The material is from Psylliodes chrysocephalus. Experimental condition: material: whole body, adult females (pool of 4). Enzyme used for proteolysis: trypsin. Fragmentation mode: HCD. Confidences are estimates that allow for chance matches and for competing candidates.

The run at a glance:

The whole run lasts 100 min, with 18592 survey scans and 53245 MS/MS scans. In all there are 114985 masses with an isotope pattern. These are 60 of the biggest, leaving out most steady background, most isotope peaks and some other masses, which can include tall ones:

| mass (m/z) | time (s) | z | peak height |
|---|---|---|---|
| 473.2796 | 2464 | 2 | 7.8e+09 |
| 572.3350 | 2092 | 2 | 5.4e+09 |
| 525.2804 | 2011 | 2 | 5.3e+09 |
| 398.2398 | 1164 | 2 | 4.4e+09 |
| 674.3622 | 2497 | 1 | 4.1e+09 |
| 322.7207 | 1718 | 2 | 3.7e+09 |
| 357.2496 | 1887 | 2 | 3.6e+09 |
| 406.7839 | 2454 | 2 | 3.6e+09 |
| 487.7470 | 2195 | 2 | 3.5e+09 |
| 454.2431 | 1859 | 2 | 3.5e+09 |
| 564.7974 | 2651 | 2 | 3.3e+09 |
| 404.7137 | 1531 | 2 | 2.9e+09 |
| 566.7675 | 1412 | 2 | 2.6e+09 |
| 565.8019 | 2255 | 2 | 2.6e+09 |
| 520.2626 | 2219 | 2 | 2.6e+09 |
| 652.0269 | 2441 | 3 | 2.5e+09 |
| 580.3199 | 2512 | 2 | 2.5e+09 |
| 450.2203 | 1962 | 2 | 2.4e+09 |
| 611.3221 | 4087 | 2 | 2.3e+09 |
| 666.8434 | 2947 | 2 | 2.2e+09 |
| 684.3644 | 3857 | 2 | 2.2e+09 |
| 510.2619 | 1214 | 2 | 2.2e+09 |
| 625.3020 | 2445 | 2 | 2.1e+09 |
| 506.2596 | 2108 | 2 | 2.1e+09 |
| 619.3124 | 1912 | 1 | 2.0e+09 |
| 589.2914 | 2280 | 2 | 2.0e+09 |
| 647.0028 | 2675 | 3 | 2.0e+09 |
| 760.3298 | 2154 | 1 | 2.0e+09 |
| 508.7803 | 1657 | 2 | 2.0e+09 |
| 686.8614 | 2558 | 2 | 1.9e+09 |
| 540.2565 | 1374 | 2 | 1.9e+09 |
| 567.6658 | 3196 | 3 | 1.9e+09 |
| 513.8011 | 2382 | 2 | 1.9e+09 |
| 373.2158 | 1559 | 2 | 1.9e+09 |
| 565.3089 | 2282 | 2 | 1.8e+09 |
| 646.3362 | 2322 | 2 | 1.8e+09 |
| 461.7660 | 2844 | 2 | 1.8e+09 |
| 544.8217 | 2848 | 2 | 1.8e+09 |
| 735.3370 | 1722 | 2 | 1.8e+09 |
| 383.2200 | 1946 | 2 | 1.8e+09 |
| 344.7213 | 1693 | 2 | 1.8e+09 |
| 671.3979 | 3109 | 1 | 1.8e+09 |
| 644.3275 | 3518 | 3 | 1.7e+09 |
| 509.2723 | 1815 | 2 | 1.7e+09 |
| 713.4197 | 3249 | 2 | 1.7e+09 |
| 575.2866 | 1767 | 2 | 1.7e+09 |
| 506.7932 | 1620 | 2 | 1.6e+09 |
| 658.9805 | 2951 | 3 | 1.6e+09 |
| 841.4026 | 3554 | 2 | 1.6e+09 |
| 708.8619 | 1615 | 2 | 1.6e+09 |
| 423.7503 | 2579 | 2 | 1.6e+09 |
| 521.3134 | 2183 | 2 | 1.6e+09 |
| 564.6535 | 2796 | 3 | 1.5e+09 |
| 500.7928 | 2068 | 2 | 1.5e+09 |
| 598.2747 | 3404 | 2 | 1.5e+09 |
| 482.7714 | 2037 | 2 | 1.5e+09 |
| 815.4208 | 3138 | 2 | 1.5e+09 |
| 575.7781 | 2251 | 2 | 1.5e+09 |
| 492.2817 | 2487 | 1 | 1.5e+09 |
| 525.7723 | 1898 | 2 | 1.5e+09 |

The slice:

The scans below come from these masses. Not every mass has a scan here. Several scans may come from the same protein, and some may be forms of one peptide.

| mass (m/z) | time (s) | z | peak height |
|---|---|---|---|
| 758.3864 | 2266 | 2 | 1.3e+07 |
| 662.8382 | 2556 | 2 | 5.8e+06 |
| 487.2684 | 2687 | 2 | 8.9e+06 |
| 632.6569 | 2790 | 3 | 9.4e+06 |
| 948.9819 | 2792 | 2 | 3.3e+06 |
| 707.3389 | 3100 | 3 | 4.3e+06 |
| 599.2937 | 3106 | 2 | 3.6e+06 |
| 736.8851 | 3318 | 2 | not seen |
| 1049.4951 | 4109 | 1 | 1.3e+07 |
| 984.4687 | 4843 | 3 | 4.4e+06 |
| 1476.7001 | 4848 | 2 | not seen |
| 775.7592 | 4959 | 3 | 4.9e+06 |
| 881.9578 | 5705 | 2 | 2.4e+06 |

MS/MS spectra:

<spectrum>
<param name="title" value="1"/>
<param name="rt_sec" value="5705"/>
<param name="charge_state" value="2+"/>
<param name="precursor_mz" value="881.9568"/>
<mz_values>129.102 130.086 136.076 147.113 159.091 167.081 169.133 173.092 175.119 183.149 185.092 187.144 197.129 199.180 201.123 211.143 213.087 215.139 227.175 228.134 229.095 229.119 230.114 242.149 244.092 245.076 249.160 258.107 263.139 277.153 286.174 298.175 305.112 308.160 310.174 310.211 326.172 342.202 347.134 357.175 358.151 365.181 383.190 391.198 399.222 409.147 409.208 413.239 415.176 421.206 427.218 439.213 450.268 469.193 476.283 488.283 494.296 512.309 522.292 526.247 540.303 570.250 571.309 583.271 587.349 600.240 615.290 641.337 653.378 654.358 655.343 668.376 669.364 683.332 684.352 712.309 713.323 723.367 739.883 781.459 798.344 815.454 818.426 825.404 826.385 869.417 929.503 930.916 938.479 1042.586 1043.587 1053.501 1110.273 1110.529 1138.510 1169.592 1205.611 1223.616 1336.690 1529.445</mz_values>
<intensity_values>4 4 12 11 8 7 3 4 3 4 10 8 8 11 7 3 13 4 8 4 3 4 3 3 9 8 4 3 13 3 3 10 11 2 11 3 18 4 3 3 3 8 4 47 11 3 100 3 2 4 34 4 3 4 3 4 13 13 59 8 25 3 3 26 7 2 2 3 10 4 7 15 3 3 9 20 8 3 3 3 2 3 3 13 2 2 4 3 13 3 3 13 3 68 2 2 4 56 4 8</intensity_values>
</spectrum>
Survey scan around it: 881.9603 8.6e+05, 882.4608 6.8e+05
Candidate: [-17.0265]-QLTTILGDLIEGSEYK
Certainty: confident
What each peak is: 147.113 y(1), 310.174 y(2), 439.213 y(3), 526.247 y(4), 583.271 y(5), 712.309 y(6), 825.404 y(7), 938.479 y(8), 1053.501 y(9), 1110.529 y(10), 1223.616 y(11), 1336.690 y(12), 326.172 b(3), 427.218 b(4), 540.303 b(5), 653.378 b(6), 129.102 y(1)-H2O, 130.086 y(1)-NH3, 421.206 y(3)-H2O, 1205.611 y(11)-H2O, 308.160 b(3)-H2O, 409.208 b(4)-H2O, 522.292 b(5)-H2O, 197.129 a(2), 298.175 a(3), 399.222 a(4), 512.309 a(5), 187.144 int(LT-CO), 199.180 int(IL-CO), 201.123 int(DL-CO), 215.139 int(LT), 227.175 int(IL), 229.119 int(DL), 342.202 int(DLI), 413.239 int(LIEG), 136.076 Imm-Y

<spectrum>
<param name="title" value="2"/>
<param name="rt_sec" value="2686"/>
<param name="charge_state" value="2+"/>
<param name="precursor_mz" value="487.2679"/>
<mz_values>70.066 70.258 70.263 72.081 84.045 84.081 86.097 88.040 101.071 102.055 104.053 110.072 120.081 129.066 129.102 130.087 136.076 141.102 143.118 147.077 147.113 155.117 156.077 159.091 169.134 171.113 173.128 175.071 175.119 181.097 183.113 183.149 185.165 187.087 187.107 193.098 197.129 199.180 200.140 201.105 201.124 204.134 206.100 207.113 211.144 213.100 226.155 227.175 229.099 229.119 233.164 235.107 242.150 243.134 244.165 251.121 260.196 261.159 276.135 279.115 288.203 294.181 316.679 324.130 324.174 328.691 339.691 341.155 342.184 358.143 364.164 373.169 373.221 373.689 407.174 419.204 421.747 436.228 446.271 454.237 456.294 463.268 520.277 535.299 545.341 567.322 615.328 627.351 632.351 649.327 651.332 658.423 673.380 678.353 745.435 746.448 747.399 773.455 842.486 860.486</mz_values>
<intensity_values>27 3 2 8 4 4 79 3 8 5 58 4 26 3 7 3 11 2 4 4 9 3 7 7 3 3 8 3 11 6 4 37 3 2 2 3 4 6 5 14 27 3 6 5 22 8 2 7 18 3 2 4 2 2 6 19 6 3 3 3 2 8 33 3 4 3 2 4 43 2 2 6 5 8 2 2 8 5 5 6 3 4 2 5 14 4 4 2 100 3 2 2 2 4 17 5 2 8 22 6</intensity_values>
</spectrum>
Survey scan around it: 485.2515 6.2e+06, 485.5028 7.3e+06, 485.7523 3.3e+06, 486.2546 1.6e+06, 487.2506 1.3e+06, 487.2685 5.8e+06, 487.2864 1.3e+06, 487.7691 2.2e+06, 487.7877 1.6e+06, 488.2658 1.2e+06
Candidate: MPLPVNFR
Certainty: confident
What each peak is: 175.119 y(1), 436.228 y(3), 535.299 y(4), 632.351 y(5), 316.679 y(5)++, 745.435 y(6), 373.221 y(6)++, 842.486 y(7), 421.747 y(7)++, 229.099 b(2), 342.184 b(3), 419.204 y(3)-NH3, 615.328 y(5)-NH3, 324.174 b(3)-H2O, 201.105 a(2), 169.134 int(PV-CO), 183.149 int(PL-CO), 197.129 int(PV), 211.144 int(PL), 70.066 Imm-P, 72.081 Imm-V, 86.097 Imm-L/I, 104.053 Imm-M, 120.081 Imm-F

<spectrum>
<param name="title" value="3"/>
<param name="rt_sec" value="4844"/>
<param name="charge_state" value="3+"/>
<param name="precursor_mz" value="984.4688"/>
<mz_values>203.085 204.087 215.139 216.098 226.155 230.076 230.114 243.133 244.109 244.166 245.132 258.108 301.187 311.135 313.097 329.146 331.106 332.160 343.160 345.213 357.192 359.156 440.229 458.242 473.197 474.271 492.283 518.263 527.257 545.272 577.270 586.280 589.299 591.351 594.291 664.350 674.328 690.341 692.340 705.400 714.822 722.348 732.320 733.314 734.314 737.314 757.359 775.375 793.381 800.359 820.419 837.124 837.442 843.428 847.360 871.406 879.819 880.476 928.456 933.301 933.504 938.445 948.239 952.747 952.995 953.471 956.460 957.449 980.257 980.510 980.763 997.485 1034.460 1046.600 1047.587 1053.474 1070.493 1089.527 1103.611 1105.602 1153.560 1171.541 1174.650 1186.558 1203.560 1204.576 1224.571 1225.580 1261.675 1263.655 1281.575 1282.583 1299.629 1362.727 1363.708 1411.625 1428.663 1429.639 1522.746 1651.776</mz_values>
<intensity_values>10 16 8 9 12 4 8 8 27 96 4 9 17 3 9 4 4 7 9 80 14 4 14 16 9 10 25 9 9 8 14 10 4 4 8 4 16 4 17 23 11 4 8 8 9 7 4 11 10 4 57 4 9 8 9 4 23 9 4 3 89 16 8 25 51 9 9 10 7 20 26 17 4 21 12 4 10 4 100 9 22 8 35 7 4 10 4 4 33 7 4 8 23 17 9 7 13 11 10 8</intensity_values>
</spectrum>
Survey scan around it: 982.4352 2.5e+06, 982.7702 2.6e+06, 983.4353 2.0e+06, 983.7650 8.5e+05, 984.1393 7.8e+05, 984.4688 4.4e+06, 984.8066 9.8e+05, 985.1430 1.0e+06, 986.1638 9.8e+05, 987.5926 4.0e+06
Candidate: WGLTSFTYNTQEC[+57.0215]TSAGILDNVFTPK as its M+1 isotope
Certainty: confident
What each peak is: 244.166 y(2), 345.213 y(3), 492.283 y(4), 591.351 y(5), 705.400 y(6), 820.419 y(7), 933.504 y(8), 1046.600 y(9), 1103.611 y(10), 1174.650 y(11), 1261.675 y(12), 1362.727 y(13), 1522.746 y(14), 1203.560 y(21)++, 244.109 b(2), 357.192 b(3), 458.242 b(4), 545.272 b(5), 692.340 b(6), 793.381 b(7), 956.460 b(8), 1070.493 b(9), 1171.541 b(10), 226.155 y(2)-H2O, 474.271 y(4)-H2O, 440.229 b(4)-H2O, 527.257 b(5)-H2O, 674.328 b(6)-H2O, 775.375 b(7)-H2O, 938.445 b(8)-H2O, 1053.474 b(9)-NH3, 1281.575 b(11)-H2O, 1282.583 b(11)-NH3, 1411.625 b(12)-NH3, 664.350 a(6), 928.456 a(8), 215.139 int(LT), 216.098 int(NT), 230.076 int(DN), 230.114 int(TQ), 258.108 int(QE), 329.146 int(DNV), 343.160 int(LDN), 359.156 int(TQE), 473.197 int(NTQE)

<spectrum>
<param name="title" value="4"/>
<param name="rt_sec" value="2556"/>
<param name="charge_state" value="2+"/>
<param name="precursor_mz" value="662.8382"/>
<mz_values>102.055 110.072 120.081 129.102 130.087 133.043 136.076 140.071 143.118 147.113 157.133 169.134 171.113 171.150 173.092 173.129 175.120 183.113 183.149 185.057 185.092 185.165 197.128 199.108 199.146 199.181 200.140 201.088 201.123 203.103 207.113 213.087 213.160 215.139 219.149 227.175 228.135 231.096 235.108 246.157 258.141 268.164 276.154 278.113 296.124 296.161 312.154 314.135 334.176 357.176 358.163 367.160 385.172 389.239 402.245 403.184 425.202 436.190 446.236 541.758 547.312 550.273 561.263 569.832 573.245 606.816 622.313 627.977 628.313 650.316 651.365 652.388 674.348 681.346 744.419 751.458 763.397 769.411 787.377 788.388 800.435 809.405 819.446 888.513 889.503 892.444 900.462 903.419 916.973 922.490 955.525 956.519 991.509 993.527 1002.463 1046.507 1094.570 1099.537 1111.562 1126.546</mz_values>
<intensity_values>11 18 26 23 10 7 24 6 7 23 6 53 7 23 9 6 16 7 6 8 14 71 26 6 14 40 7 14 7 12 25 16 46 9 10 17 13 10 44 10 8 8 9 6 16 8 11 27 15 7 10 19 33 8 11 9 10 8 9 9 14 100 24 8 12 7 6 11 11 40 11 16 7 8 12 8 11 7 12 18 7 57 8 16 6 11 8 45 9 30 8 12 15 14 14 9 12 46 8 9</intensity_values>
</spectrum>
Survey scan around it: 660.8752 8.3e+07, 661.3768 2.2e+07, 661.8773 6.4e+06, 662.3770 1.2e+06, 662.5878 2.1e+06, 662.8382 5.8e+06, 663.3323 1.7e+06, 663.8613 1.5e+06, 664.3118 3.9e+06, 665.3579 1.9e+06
Candidate: ETTAIFDSALEK
Certainty: fairly confident
What each peak is: 147.113 y(1), 276.154 y(2), 389.239 y(3), 547.312 y(5), 809.405 y(7), 922.490 y(8), 993.527 y(9), 1094.570 y(10), 231.096 b(2), 403.184 b(4), 129.102 y(1)-H2O, 130.087 y(1)-NH3, 258.141 y(2)-H2O, 213.087 b(2)-H2O, 314.135 b(3)-H2O, 385.172 b(4)-H2O, 102.055 a(1), 203.103 a(2), 120.081 Imm-F

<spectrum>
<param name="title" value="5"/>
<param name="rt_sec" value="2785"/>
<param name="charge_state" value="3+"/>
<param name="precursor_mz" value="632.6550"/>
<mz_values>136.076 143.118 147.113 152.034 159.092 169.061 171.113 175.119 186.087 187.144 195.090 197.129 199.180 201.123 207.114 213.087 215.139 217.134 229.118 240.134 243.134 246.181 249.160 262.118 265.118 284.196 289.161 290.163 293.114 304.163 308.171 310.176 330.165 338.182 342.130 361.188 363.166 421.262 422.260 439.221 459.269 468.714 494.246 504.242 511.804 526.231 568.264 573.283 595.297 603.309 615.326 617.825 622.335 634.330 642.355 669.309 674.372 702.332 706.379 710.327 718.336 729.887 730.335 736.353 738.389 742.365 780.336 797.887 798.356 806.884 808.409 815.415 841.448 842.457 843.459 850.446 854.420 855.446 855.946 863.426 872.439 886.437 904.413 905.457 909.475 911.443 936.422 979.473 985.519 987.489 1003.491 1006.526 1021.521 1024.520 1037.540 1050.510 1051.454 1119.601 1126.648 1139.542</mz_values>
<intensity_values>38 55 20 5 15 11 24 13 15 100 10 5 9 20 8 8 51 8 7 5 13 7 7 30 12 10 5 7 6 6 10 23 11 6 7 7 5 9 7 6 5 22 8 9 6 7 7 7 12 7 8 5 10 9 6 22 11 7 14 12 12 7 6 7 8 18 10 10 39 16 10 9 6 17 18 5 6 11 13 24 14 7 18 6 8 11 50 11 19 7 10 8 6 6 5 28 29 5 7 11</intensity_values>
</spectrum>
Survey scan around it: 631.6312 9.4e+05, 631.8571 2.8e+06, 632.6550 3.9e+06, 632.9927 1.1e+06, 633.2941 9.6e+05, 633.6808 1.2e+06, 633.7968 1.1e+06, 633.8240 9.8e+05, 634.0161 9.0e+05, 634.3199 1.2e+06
Candidate: GILESEKDLIETEEYK
Certainty: confident
What each peak is: 147.113 y(1), 310.176 y(2), 439.221 y(3), 568.264 y(4), 669.309 y(5), 798.356 y(6), 911.443 y(7), 1024.520 y(8), 1139.542 y(9), 634.330 y(10)++, 742.365 y(12)++, 806.884 y(13)++, 863.426 y(14)++, 171.113 b(2), 284.196 b(3), 872.439 b(8), 985.519 b(9), 780.336 y(6)-H2O, 1006.526 y(8)-H2O, 504.242 y(8)-NH3++, 797.887 y(13)-H2O++, 854.420 b(8)-H2O, 143.118 a(2), 136.076 Imm-Y
Likely co-fragmented peptide: TLDPEDWAYR [z=2] - 175.119 y(1), 215.139 b(2), 330.165 b(3), 338.182 y(2), 595.297 y(4), 710.327 y(5), 936.422 y(7), 1051.454 y(8)

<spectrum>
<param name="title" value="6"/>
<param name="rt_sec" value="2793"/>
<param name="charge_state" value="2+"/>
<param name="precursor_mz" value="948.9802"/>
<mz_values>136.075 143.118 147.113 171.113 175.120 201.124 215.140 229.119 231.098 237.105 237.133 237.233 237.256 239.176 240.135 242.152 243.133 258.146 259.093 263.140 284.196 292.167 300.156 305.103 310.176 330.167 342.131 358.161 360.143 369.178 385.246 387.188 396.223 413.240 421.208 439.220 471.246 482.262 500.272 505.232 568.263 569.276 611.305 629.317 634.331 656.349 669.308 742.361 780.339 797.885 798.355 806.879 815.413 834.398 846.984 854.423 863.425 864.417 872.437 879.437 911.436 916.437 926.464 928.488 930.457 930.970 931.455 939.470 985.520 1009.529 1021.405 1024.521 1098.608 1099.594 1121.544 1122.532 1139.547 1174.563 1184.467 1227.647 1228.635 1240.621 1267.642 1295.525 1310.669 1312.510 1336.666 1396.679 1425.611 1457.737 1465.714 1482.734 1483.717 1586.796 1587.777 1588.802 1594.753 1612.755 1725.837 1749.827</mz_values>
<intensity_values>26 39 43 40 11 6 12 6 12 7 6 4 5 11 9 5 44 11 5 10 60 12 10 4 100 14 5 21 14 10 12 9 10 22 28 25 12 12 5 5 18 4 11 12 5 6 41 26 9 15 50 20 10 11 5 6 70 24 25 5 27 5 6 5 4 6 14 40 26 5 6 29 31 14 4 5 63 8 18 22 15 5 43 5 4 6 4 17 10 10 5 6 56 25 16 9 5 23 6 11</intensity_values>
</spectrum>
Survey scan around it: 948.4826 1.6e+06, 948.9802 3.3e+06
Candidate: GILESEKDLIETEEYK as its M+1 isotope
Certainty: confident
What each peak is: 147.113 y(1), 310.176 y(2), 439.220 y(3), 568.263 y(4), 669.308 y(5), 798.355 y(6), 911.436 y(7), 1024.521 y(8), 1139.547 y(9), 1267.642 y(10), 634.331 y(10)++, 1396.679 y(11), 1483.717 y(12), 742.361 y(12)++, 1612.755 y(13), 806.879 y(13)++, 1725.837 y(14), 863.425 y(14)++, 171.113 b(2), 284.196 b(3), 413.240 b(4), 500.272 b(5), 629.317 b(6), 872.437 b(8), 985.520 b(9), 1098.608 b(10), 1227.647 b(11), 1457.737 b(13), 292.167 y(2)-H2O, 421.208 y(3)-H2O, 780.339 y(6)-H2O, 1121.544 y(9)-H2O, 1465.714 y(12)-H2O, 1594.753 y(13)-H2O, 797.885 y(13)-H2O++, 482.262 b(5)-H2O, 611.305 b(6)-H2O, 854.423 b(8)-H2O, 143.118 a(2), 385.246 a(4), 939.470 precursor-H2O++, 201.124 int(DL-CO), 215.140 int(LE-CO), 229.119 int(DL), 231.098 int(ET), 240.135 int(EK-H2O), 243.133 int(LE), 258.146 int(EK), 259.093 int(EE), 330.167 int(LES), 342.131 int(ETE-H2O), 360.143 int(ETE), 471.246 int(DLIE), 136.075 Imm-Y

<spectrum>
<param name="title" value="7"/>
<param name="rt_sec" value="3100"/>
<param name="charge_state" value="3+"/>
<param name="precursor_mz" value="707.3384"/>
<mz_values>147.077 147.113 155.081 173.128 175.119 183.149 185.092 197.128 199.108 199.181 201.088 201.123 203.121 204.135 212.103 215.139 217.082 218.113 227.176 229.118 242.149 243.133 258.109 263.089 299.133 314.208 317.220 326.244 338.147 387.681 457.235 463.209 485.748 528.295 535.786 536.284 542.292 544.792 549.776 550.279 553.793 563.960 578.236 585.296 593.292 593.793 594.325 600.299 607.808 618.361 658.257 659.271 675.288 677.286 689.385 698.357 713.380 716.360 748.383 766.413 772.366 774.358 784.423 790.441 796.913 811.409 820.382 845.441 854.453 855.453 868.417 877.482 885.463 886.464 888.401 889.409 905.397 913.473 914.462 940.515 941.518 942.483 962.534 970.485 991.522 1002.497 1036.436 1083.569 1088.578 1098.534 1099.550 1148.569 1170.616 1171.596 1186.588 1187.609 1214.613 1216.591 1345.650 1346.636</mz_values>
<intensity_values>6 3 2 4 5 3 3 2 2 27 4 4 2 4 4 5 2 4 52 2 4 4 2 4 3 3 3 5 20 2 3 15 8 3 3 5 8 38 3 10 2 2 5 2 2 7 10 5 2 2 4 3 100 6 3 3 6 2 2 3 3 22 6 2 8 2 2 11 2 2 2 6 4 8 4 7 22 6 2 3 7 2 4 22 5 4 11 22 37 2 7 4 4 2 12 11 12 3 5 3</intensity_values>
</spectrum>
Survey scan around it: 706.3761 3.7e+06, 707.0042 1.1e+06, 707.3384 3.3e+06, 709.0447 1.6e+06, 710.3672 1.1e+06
Candidate: KQDEVLAEGLMMVPDC[+57.0215]QR as its M+1 isotope
Certainty: confident
What each peak is: 175.119 y(1), 463.209 y(3), 578.236 y(4), 675.288 y(5), 338.147 y(5)++, 774.358 y(6), 387.681 y(6)++, 905.397 y(7), 1036.436 y(8), 600.299 b(5), 713.380 b(6), 784.423 b(7), 457.235 b(8)++, 970.485 b(9), 485.748 b(9)++, 1083.569 b(10), 542.292 b(10)++, 1214.613 b(11), 607.808 b(11)++, 1345.650 b(12), 658.257 y(5)-NH3, 766.413 b(7)-H2O, 820.382 b(15)-NH3++, 197.128 int(VP), 201.088 int(AE), 201.123 int(EV-CO), 229.118 int(EV), 258.109 int(AEG), 263.089 int(MM)

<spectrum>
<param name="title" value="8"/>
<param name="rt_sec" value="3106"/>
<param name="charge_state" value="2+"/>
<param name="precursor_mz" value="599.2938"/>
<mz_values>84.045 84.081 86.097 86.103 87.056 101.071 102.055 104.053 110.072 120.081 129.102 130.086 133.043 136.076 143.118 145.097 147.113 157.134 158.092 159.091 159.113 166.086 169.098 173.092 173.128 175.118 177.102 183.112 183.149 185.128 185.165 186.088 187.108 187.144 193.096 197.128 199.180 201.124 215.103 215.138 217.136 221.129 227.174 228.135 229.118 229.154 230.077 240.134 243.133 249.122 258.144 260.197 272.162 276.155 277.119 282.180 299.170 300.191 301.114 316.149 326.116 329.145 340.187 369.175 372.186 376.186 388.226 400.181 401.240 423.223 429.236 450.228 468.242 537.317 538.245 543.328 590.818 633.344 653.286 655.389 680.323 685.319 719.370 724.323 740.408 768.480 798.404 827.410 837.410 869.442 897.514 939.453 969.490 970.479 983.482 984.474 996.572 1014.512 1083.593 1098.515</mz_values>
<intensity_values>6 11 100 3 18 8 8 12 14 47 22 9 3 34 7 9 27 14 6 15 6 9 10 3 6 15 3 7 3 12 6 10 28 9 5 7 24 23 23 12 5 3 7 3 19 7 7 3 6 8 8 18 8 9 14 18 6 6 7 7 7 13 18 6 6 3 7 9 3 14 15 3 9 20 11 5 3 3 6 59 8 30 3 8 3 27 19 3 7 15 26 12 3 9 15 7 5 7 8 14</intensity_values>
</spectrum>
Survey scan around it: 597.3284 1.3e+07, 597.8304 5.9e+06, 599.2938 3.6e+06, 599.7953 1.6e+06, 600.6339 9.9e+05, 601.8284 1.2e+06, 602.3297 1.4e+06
Candidate: VDNALFDFEK
Certainty: confident
What each peak is: 147.113 y(1), 276.155 y(2), 423.223 y(3), 538.245 y(4), 685.319 y(5), 798.404 y(6), 869.442 y(7), 983.482 y(8), 1098.515 y(9), 215.103 b(2), 329.145 b(3), 400.181 b(4), 129.102 y(1)-H2O, 130.086 y(1)-NH3, 258.144 y(2)-H2O, 187.108 a(2), 372.186 a(4), 299.170 int(NAL), 301.114 int(DNA), 376.186 int(LFD), 84.045 Imm-E-H2O, 84.081 Imm-K-NH3, 86.097 Imm-L/I, 87.056 Imm-N, 102.055 Imm-E, 120.081 Imm-F

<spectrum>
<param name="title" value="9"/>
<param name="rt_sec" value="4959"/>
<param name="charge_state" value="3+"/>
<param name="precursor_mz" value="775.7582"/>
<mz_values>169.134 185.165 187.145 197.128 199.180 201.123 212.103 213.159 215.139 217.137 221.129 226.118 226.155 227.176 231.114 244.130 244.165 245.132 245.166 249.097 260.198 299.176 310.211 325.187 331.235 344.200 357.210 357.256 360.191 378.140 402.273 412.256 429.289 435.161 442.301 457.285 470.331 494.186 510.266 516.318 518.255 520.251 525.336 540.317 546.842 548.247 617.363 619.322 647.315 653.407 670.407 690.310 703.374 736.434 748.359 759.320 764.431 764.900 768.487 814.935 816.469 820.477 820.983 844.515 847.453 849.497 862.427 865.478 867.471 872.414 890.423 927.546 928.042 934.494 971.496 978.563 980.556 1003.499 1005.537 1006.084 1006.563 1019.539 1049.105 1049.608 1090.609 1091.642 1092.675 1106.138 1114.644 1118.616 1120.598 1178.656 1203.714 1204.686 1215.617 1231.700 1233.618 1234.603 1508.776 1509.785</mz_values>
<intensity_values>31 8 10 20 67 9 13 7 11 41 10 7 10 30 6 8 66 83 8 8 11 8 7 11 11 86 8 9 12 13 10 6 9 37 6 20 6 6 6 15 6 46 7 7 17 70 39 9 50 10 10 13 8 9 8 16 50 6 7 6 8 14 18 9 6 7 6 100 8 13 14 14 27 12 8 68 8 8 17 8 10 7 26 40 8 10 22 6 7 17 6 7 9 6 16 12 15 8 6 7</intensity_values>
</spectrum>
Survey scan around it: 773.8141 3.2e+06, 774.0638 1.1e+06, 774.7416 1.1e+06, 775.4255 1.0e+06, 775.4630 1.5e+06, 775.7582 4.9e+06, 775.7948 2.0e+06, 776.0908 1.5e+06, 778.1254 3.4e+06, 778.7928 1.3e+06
Candidate: IMVLPVYGTGDSIITFTNAALK as its M+1 isotope
Certainty: confident
What each peak is: 260.198 y(2), 331.235 y(3), 402.273 y(4), 516.318 y(5), 617.363 y(6), 764.431 y(7), 865.478 y(8), 978.563 y(9), 1091.642 y(10), 934.494 y(18)++, 245.132 b(2), 344.200 b(3), 457.285 b(4), 653.407 b(6), 816.469 b(7), 1233.618 b(12), 1215.617 b(12)-H2O, 217.137 a(2), 429.289 a(4), 310.211 int(VLP), 360.191 int(PVY)

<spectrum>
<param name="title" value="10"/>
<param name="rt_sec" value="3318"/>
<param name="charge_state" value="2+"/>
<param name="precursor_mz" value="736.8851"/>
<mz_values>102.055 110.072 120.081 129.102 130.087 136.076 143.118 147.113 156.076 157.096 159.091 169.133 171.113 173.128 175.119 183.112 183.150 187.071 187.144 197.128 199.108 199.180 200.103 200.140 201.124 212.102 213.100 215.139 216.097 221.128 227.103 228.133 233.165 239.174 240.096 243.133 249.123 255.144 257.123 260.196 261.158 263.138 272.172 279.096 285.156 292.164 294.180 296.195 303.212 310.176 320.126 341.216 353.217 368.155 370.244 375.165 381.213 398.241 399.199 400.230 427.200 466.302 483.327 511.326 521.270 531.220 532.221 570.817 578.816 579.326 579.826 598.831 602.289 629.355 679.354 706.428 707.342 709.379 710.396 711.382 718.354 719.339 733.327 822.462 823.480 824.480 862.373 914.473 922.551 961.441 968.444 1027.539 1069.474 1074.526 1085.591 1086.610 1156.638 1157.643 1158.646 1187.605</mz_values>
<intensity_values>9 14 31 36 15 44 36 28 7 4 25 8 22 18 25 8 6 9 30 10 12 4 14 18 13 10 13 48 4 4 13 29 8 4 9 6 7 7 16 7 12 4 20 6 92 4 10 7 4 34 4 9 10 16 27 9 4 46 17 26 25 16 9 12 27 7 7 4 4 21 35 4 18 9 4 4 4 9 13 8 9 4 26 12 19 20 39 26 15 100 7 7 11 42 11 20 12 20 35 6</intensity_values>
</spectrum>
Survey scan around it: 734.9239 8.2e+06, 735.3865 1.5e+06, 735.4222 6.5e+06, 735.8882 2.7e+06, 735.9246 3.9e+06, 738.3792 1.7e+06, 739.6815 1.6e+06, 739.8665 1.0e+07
Candidate: GLNLIVEMSDQPR as its M+1 isotope
Certainty: confident
What each peak is: 175.119 y(1), 272.172 y(2), 400.230 y(3), 602.289 y(5), 733.327 y(6), 862.373 y(7), 961.441 y(8), 1074.526 y(9), 1187.605 y(10), 171.113 b(2), 285.156 b(3), 398.241 b(4), 511.326 b(5), 255.144 y(2)-NH3, 381.213 b(4)-NH3, 143.118 a(2), 370.244 a(4), 483.327 a(5), 341.216 int(LNL), 102.055 Imm-E

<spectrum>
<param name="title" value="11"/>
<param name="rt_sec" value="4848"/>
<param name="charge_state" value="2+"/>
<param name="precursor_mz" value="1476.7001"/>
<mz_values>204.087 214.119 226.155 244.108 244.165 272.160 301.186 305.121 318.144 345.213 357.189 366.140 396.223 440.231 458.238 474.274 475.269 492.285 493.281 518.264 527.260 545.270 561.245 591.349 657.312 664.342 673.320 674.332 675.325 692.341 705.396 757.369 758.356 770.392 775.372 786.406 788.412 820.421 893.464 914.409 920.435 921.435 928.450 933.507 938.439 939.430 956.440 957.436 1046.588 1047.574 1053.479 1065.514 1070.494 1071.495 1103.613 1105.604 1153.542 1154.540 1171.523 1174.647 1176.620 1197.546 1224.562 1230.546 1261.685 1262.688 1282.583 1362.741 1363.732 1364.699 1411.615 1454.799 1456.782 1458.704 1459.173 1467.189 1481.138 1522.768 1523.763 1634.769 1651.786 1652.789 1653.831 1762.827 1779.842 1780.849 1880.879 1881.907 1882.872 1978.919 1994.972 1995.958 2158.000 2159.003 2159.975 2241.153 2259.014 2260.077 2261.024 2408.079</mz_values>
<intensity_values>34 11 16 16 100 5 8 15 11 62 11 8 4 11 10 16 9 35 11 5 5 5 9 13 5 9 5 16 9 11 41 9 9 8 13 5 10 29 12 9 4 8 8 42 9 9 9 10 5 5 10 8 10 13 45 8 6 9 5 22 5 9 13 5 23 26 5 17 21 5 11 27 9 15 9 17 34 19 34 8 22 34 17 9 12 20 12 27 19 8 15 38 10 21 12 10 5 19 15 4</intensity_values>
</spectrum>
Candidate: WGLTSFTYNTQ[+0.9840]EC[+57.0215]TSAGILDNVFTPK as its M+1 isotope
Certainty: tentative
Could also be: WGLTSFTYNTQEC[+57.0215]TSAGILDNVFTPK as its M+2 isotope (doubtful)
The 1 Da shift has two readings: isotope or deamidation.
What each peak is under the best match: 244.165 y(2), 345.213 y(3), 492.285 y(4), 591.349 y(5), 705.396 y(6), 820.421 y(7), 933.507 y(8), 1046.588 y(9), 1103.613 y(10), 1174.647 y(11), 1261.685 y(12), 1362.741 y(13), 1522.768 y(14), 1651.786 y(15), 1780.849 y(16), 1881.907 y(17), 1995.958 y(18), 2159.003 y(19), 2260.077 y(20), 244.108 b(2), 357.189 b(3), 458.238 b(4), 545.270 b(5), 692.341 b(6), 956.440 b(8), 1070.494 b(9), 1171.523 b(10), 226.155 y(2)-H2O, 474.274 y(4)-H2O, 1634.769 y(15)-NH3, 1762.827 y(16)-H2O, 1978.919 y(18)-NH3, 1071.495 y(19)-NH3++, 440.231 b(4)-H2O, 527.260 b(5)-H2O, 674.332 b(6)-H2O, 775.372 b(7)-H2O, 938.439 b(8)-H2O, 1053.479 b(9)-NH3, 1153.542 b(10)-H2O, 1282.583 b(11)-H2O, 1411.615 b(12)-H2O, 664.342 a(6), 1467.189 precursor-H2O++, 214.119 int(NV), 272.160 int(GLT), 957.436 b(8) M+1, 1154.540 b(10)-H2O M+1, 1262.688 y(12) M+1, 1523.763 y(14) M+1, 1652.789 y(15) M+1

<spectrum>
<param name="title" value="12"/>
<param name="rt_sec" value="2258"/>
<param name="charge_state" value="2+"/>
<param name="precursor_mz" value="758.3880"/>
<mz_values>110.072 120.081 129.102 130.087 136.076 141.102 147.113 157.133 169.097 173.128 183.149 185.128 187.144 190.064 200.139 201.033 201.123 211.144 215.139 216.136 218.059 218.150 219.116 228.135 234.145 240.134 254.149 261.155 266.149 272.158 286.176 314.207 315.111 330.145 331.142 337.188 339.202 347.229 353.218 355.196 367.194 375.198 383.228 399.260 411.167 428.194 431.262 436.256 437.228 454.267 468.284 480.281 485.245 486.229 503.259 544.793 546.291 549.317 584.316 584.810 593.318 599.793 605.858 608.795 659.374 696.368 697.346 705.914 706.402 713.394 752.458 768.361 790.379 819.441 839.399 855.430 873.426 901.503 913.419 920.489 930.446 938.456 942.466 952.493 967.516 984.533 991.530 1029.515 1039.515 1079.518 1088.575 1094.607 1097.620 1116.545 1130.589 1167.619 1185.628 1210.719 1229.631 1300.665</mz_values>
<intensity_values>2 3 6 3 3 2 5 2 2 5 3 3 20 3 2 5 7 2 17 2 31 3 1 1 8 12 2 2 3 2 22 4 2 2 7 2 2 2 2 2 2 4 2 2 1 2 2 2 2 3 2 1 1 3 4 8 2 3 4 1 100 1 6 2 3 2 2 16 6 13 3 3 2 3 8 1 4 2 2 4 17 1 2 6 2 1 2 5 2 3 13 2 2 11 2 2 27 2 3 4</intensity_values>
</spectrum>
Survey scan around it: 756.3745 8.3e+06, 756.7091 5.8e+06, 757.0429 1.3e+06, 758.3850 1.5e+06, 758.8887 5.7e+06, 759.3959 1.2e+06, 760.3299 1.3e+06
Candidate: GC[+57.0215]LPPATIGC[+57.0215]AAISK
Certainty: confident
What each peak is: 147.113 y(1), 234.145 y(2), 347.229 y(3), 819.441 y(8), 920.489 y(9), 991.530 y(10), 1088.575 y(11), 544.793 y(11)++, 1185.628 y(12), 593.318 y(12)++, 218.059 b(2), 331.142 b(3), 428.194 b(4), 129.102 y(1)-H2O, 130.087 y(1)-NH3, 216.136 y(2)-H2O, 1167.619 y(12)-H2O, 584.316 y(12)-H2O++, 584.810 y(12)-NH3++, 190.064 a(2), 141.102 int(PA-CO), 157.133 int(AI-CO), 169.097 int(PA), 173.128 int(IS-CO), 183.149 int(LP-CO), 185.128 int(AI), 201.123 int(IS), 211.144 int(LP), 254.149 int(TIG-H2O), 266.149 int(PPA), 272.158 int(TIG), 383.228 int(PATI), 480.281 int(PPATI)
Likely co-fragmented peptide: TIALSVGC[+57.0215]PIQNNK [z=2] - 215.139 b(2), 261.155 y(2), 286.176 b(3), 375.198 y(3), 399.260 b(4), 503.259 y(4), 713.394 y(6), 873.426 y(7), 930.446 y(8), 1029.515 y(9), 1116.545 y(10), 1229.631 y(11), 1300.665 y(12)

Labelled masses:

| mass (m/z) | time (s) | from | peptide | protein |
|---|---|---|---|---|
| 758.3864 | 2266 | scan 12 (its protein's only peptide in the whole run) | GC[+57.0215]LPPATIGC[+57.0215]AAISK | Protein sleepless (A0A9P0CXN3) (rests on one peptide) |
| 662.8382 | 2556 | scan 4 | ETTAIFDSALEK | Peptidase M20 dimerisation domain-containing protein (A0A9P0GMG6) |
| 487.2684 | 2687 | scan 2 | MPLPVNFR | Peptidase M20 dimerisation domain-containing protein (A0A9P0GMG6) |
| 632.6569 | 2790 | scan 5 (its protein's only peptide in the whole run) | GILESEKDLIETEEYK | Tubulin-specific chaperone A (A0A9P0D6Q8) (rests on one peptide) |
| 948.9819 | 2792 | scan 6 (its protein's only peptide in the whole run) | GILESEKDLIETEEYK as its M+1 isotope | Tubulin-specific chaperone A (A0A9P0D6Q8) (rests on one peptide) |
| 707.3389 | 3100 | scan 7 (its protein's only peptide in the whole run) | KQDEVLAEGLMMVPDC[+57.0215]QR as its M+1 isotope | Tubulin-specific chaperone A (A0A9P0D6Q8) (rests on one peptide) |
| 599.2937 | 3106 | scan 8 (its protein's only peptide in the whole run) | VDNALFDFEK | Uncharacterized protein (A0A9P0CIE9) (rests on one peptide) |
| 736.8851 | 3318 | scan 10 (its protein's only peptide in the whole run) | GLNLIVEMSDQPR as its M+1 isotope | PPIase cyclophilin-type domain-containing protein (A0A9P0CYC7) (rests on one peptide) |
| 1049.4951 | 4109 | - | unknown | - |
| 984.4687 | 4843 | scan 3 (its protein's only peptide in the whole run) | WGLTSFTYNTQEC[+57.0215]TSAGILDNVFTPK as its M+1 isotope | Protein sleepless (A0A9P0CXN3) (rests on one peptide) |
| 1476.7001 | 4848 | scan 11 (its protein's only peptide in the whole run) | WGLTSFTYNTQ[+0.9840]EC[+57.0215]TSAGILDNVFTPK as its M+1 isotope (uncertain) | Protein sleepless (A0A9P0CXN3) (rests on one peptide) |
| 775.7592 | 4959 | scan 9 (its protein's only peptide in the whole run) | IMVLPVYGTGDSIITFTNAALK as its M+1 isotope | Uncharacterized protein (A0A9P0CIE9) (rests on one peptide) |
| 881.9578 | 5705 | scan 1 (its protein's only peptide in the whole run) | [-17.0265]-QLTTILGDLIEGSEYK | Uncharacterized protein (A0A9P0D714) (rests on one peptide) |

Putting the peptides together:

- Scans 2 and 4: 2 peptides of Peptidase M20 dimerisation domain-containing protein (PSYICH_LOCUS15211, A0A9P0GMG6). These scans cover residues 185-192 and 437-448 of its 502 residues.
- Scans 3, 11 and 12: 2 peptides of Protein sleepless (PSYICH_LOCUS7021, A0A9P0CXN3). These scans cover residues 36-61 and 79-93 of its 145 residues.
- Scans 5, 6 and 7: 2 peptides of Tubulin-specific chaperone A (PSYICH_LOCUS13403, A0A9P0D6Q8). These scans cover residues 52-69 and 80-95 of its 117 residues.
- Scans 8 and 9: 2 peptides of Uncharacterized protein (PSYICH_LOCUS320, A0A9P0CIE9). These scans cover residues 100-109 and 133-154 of its 248 residues.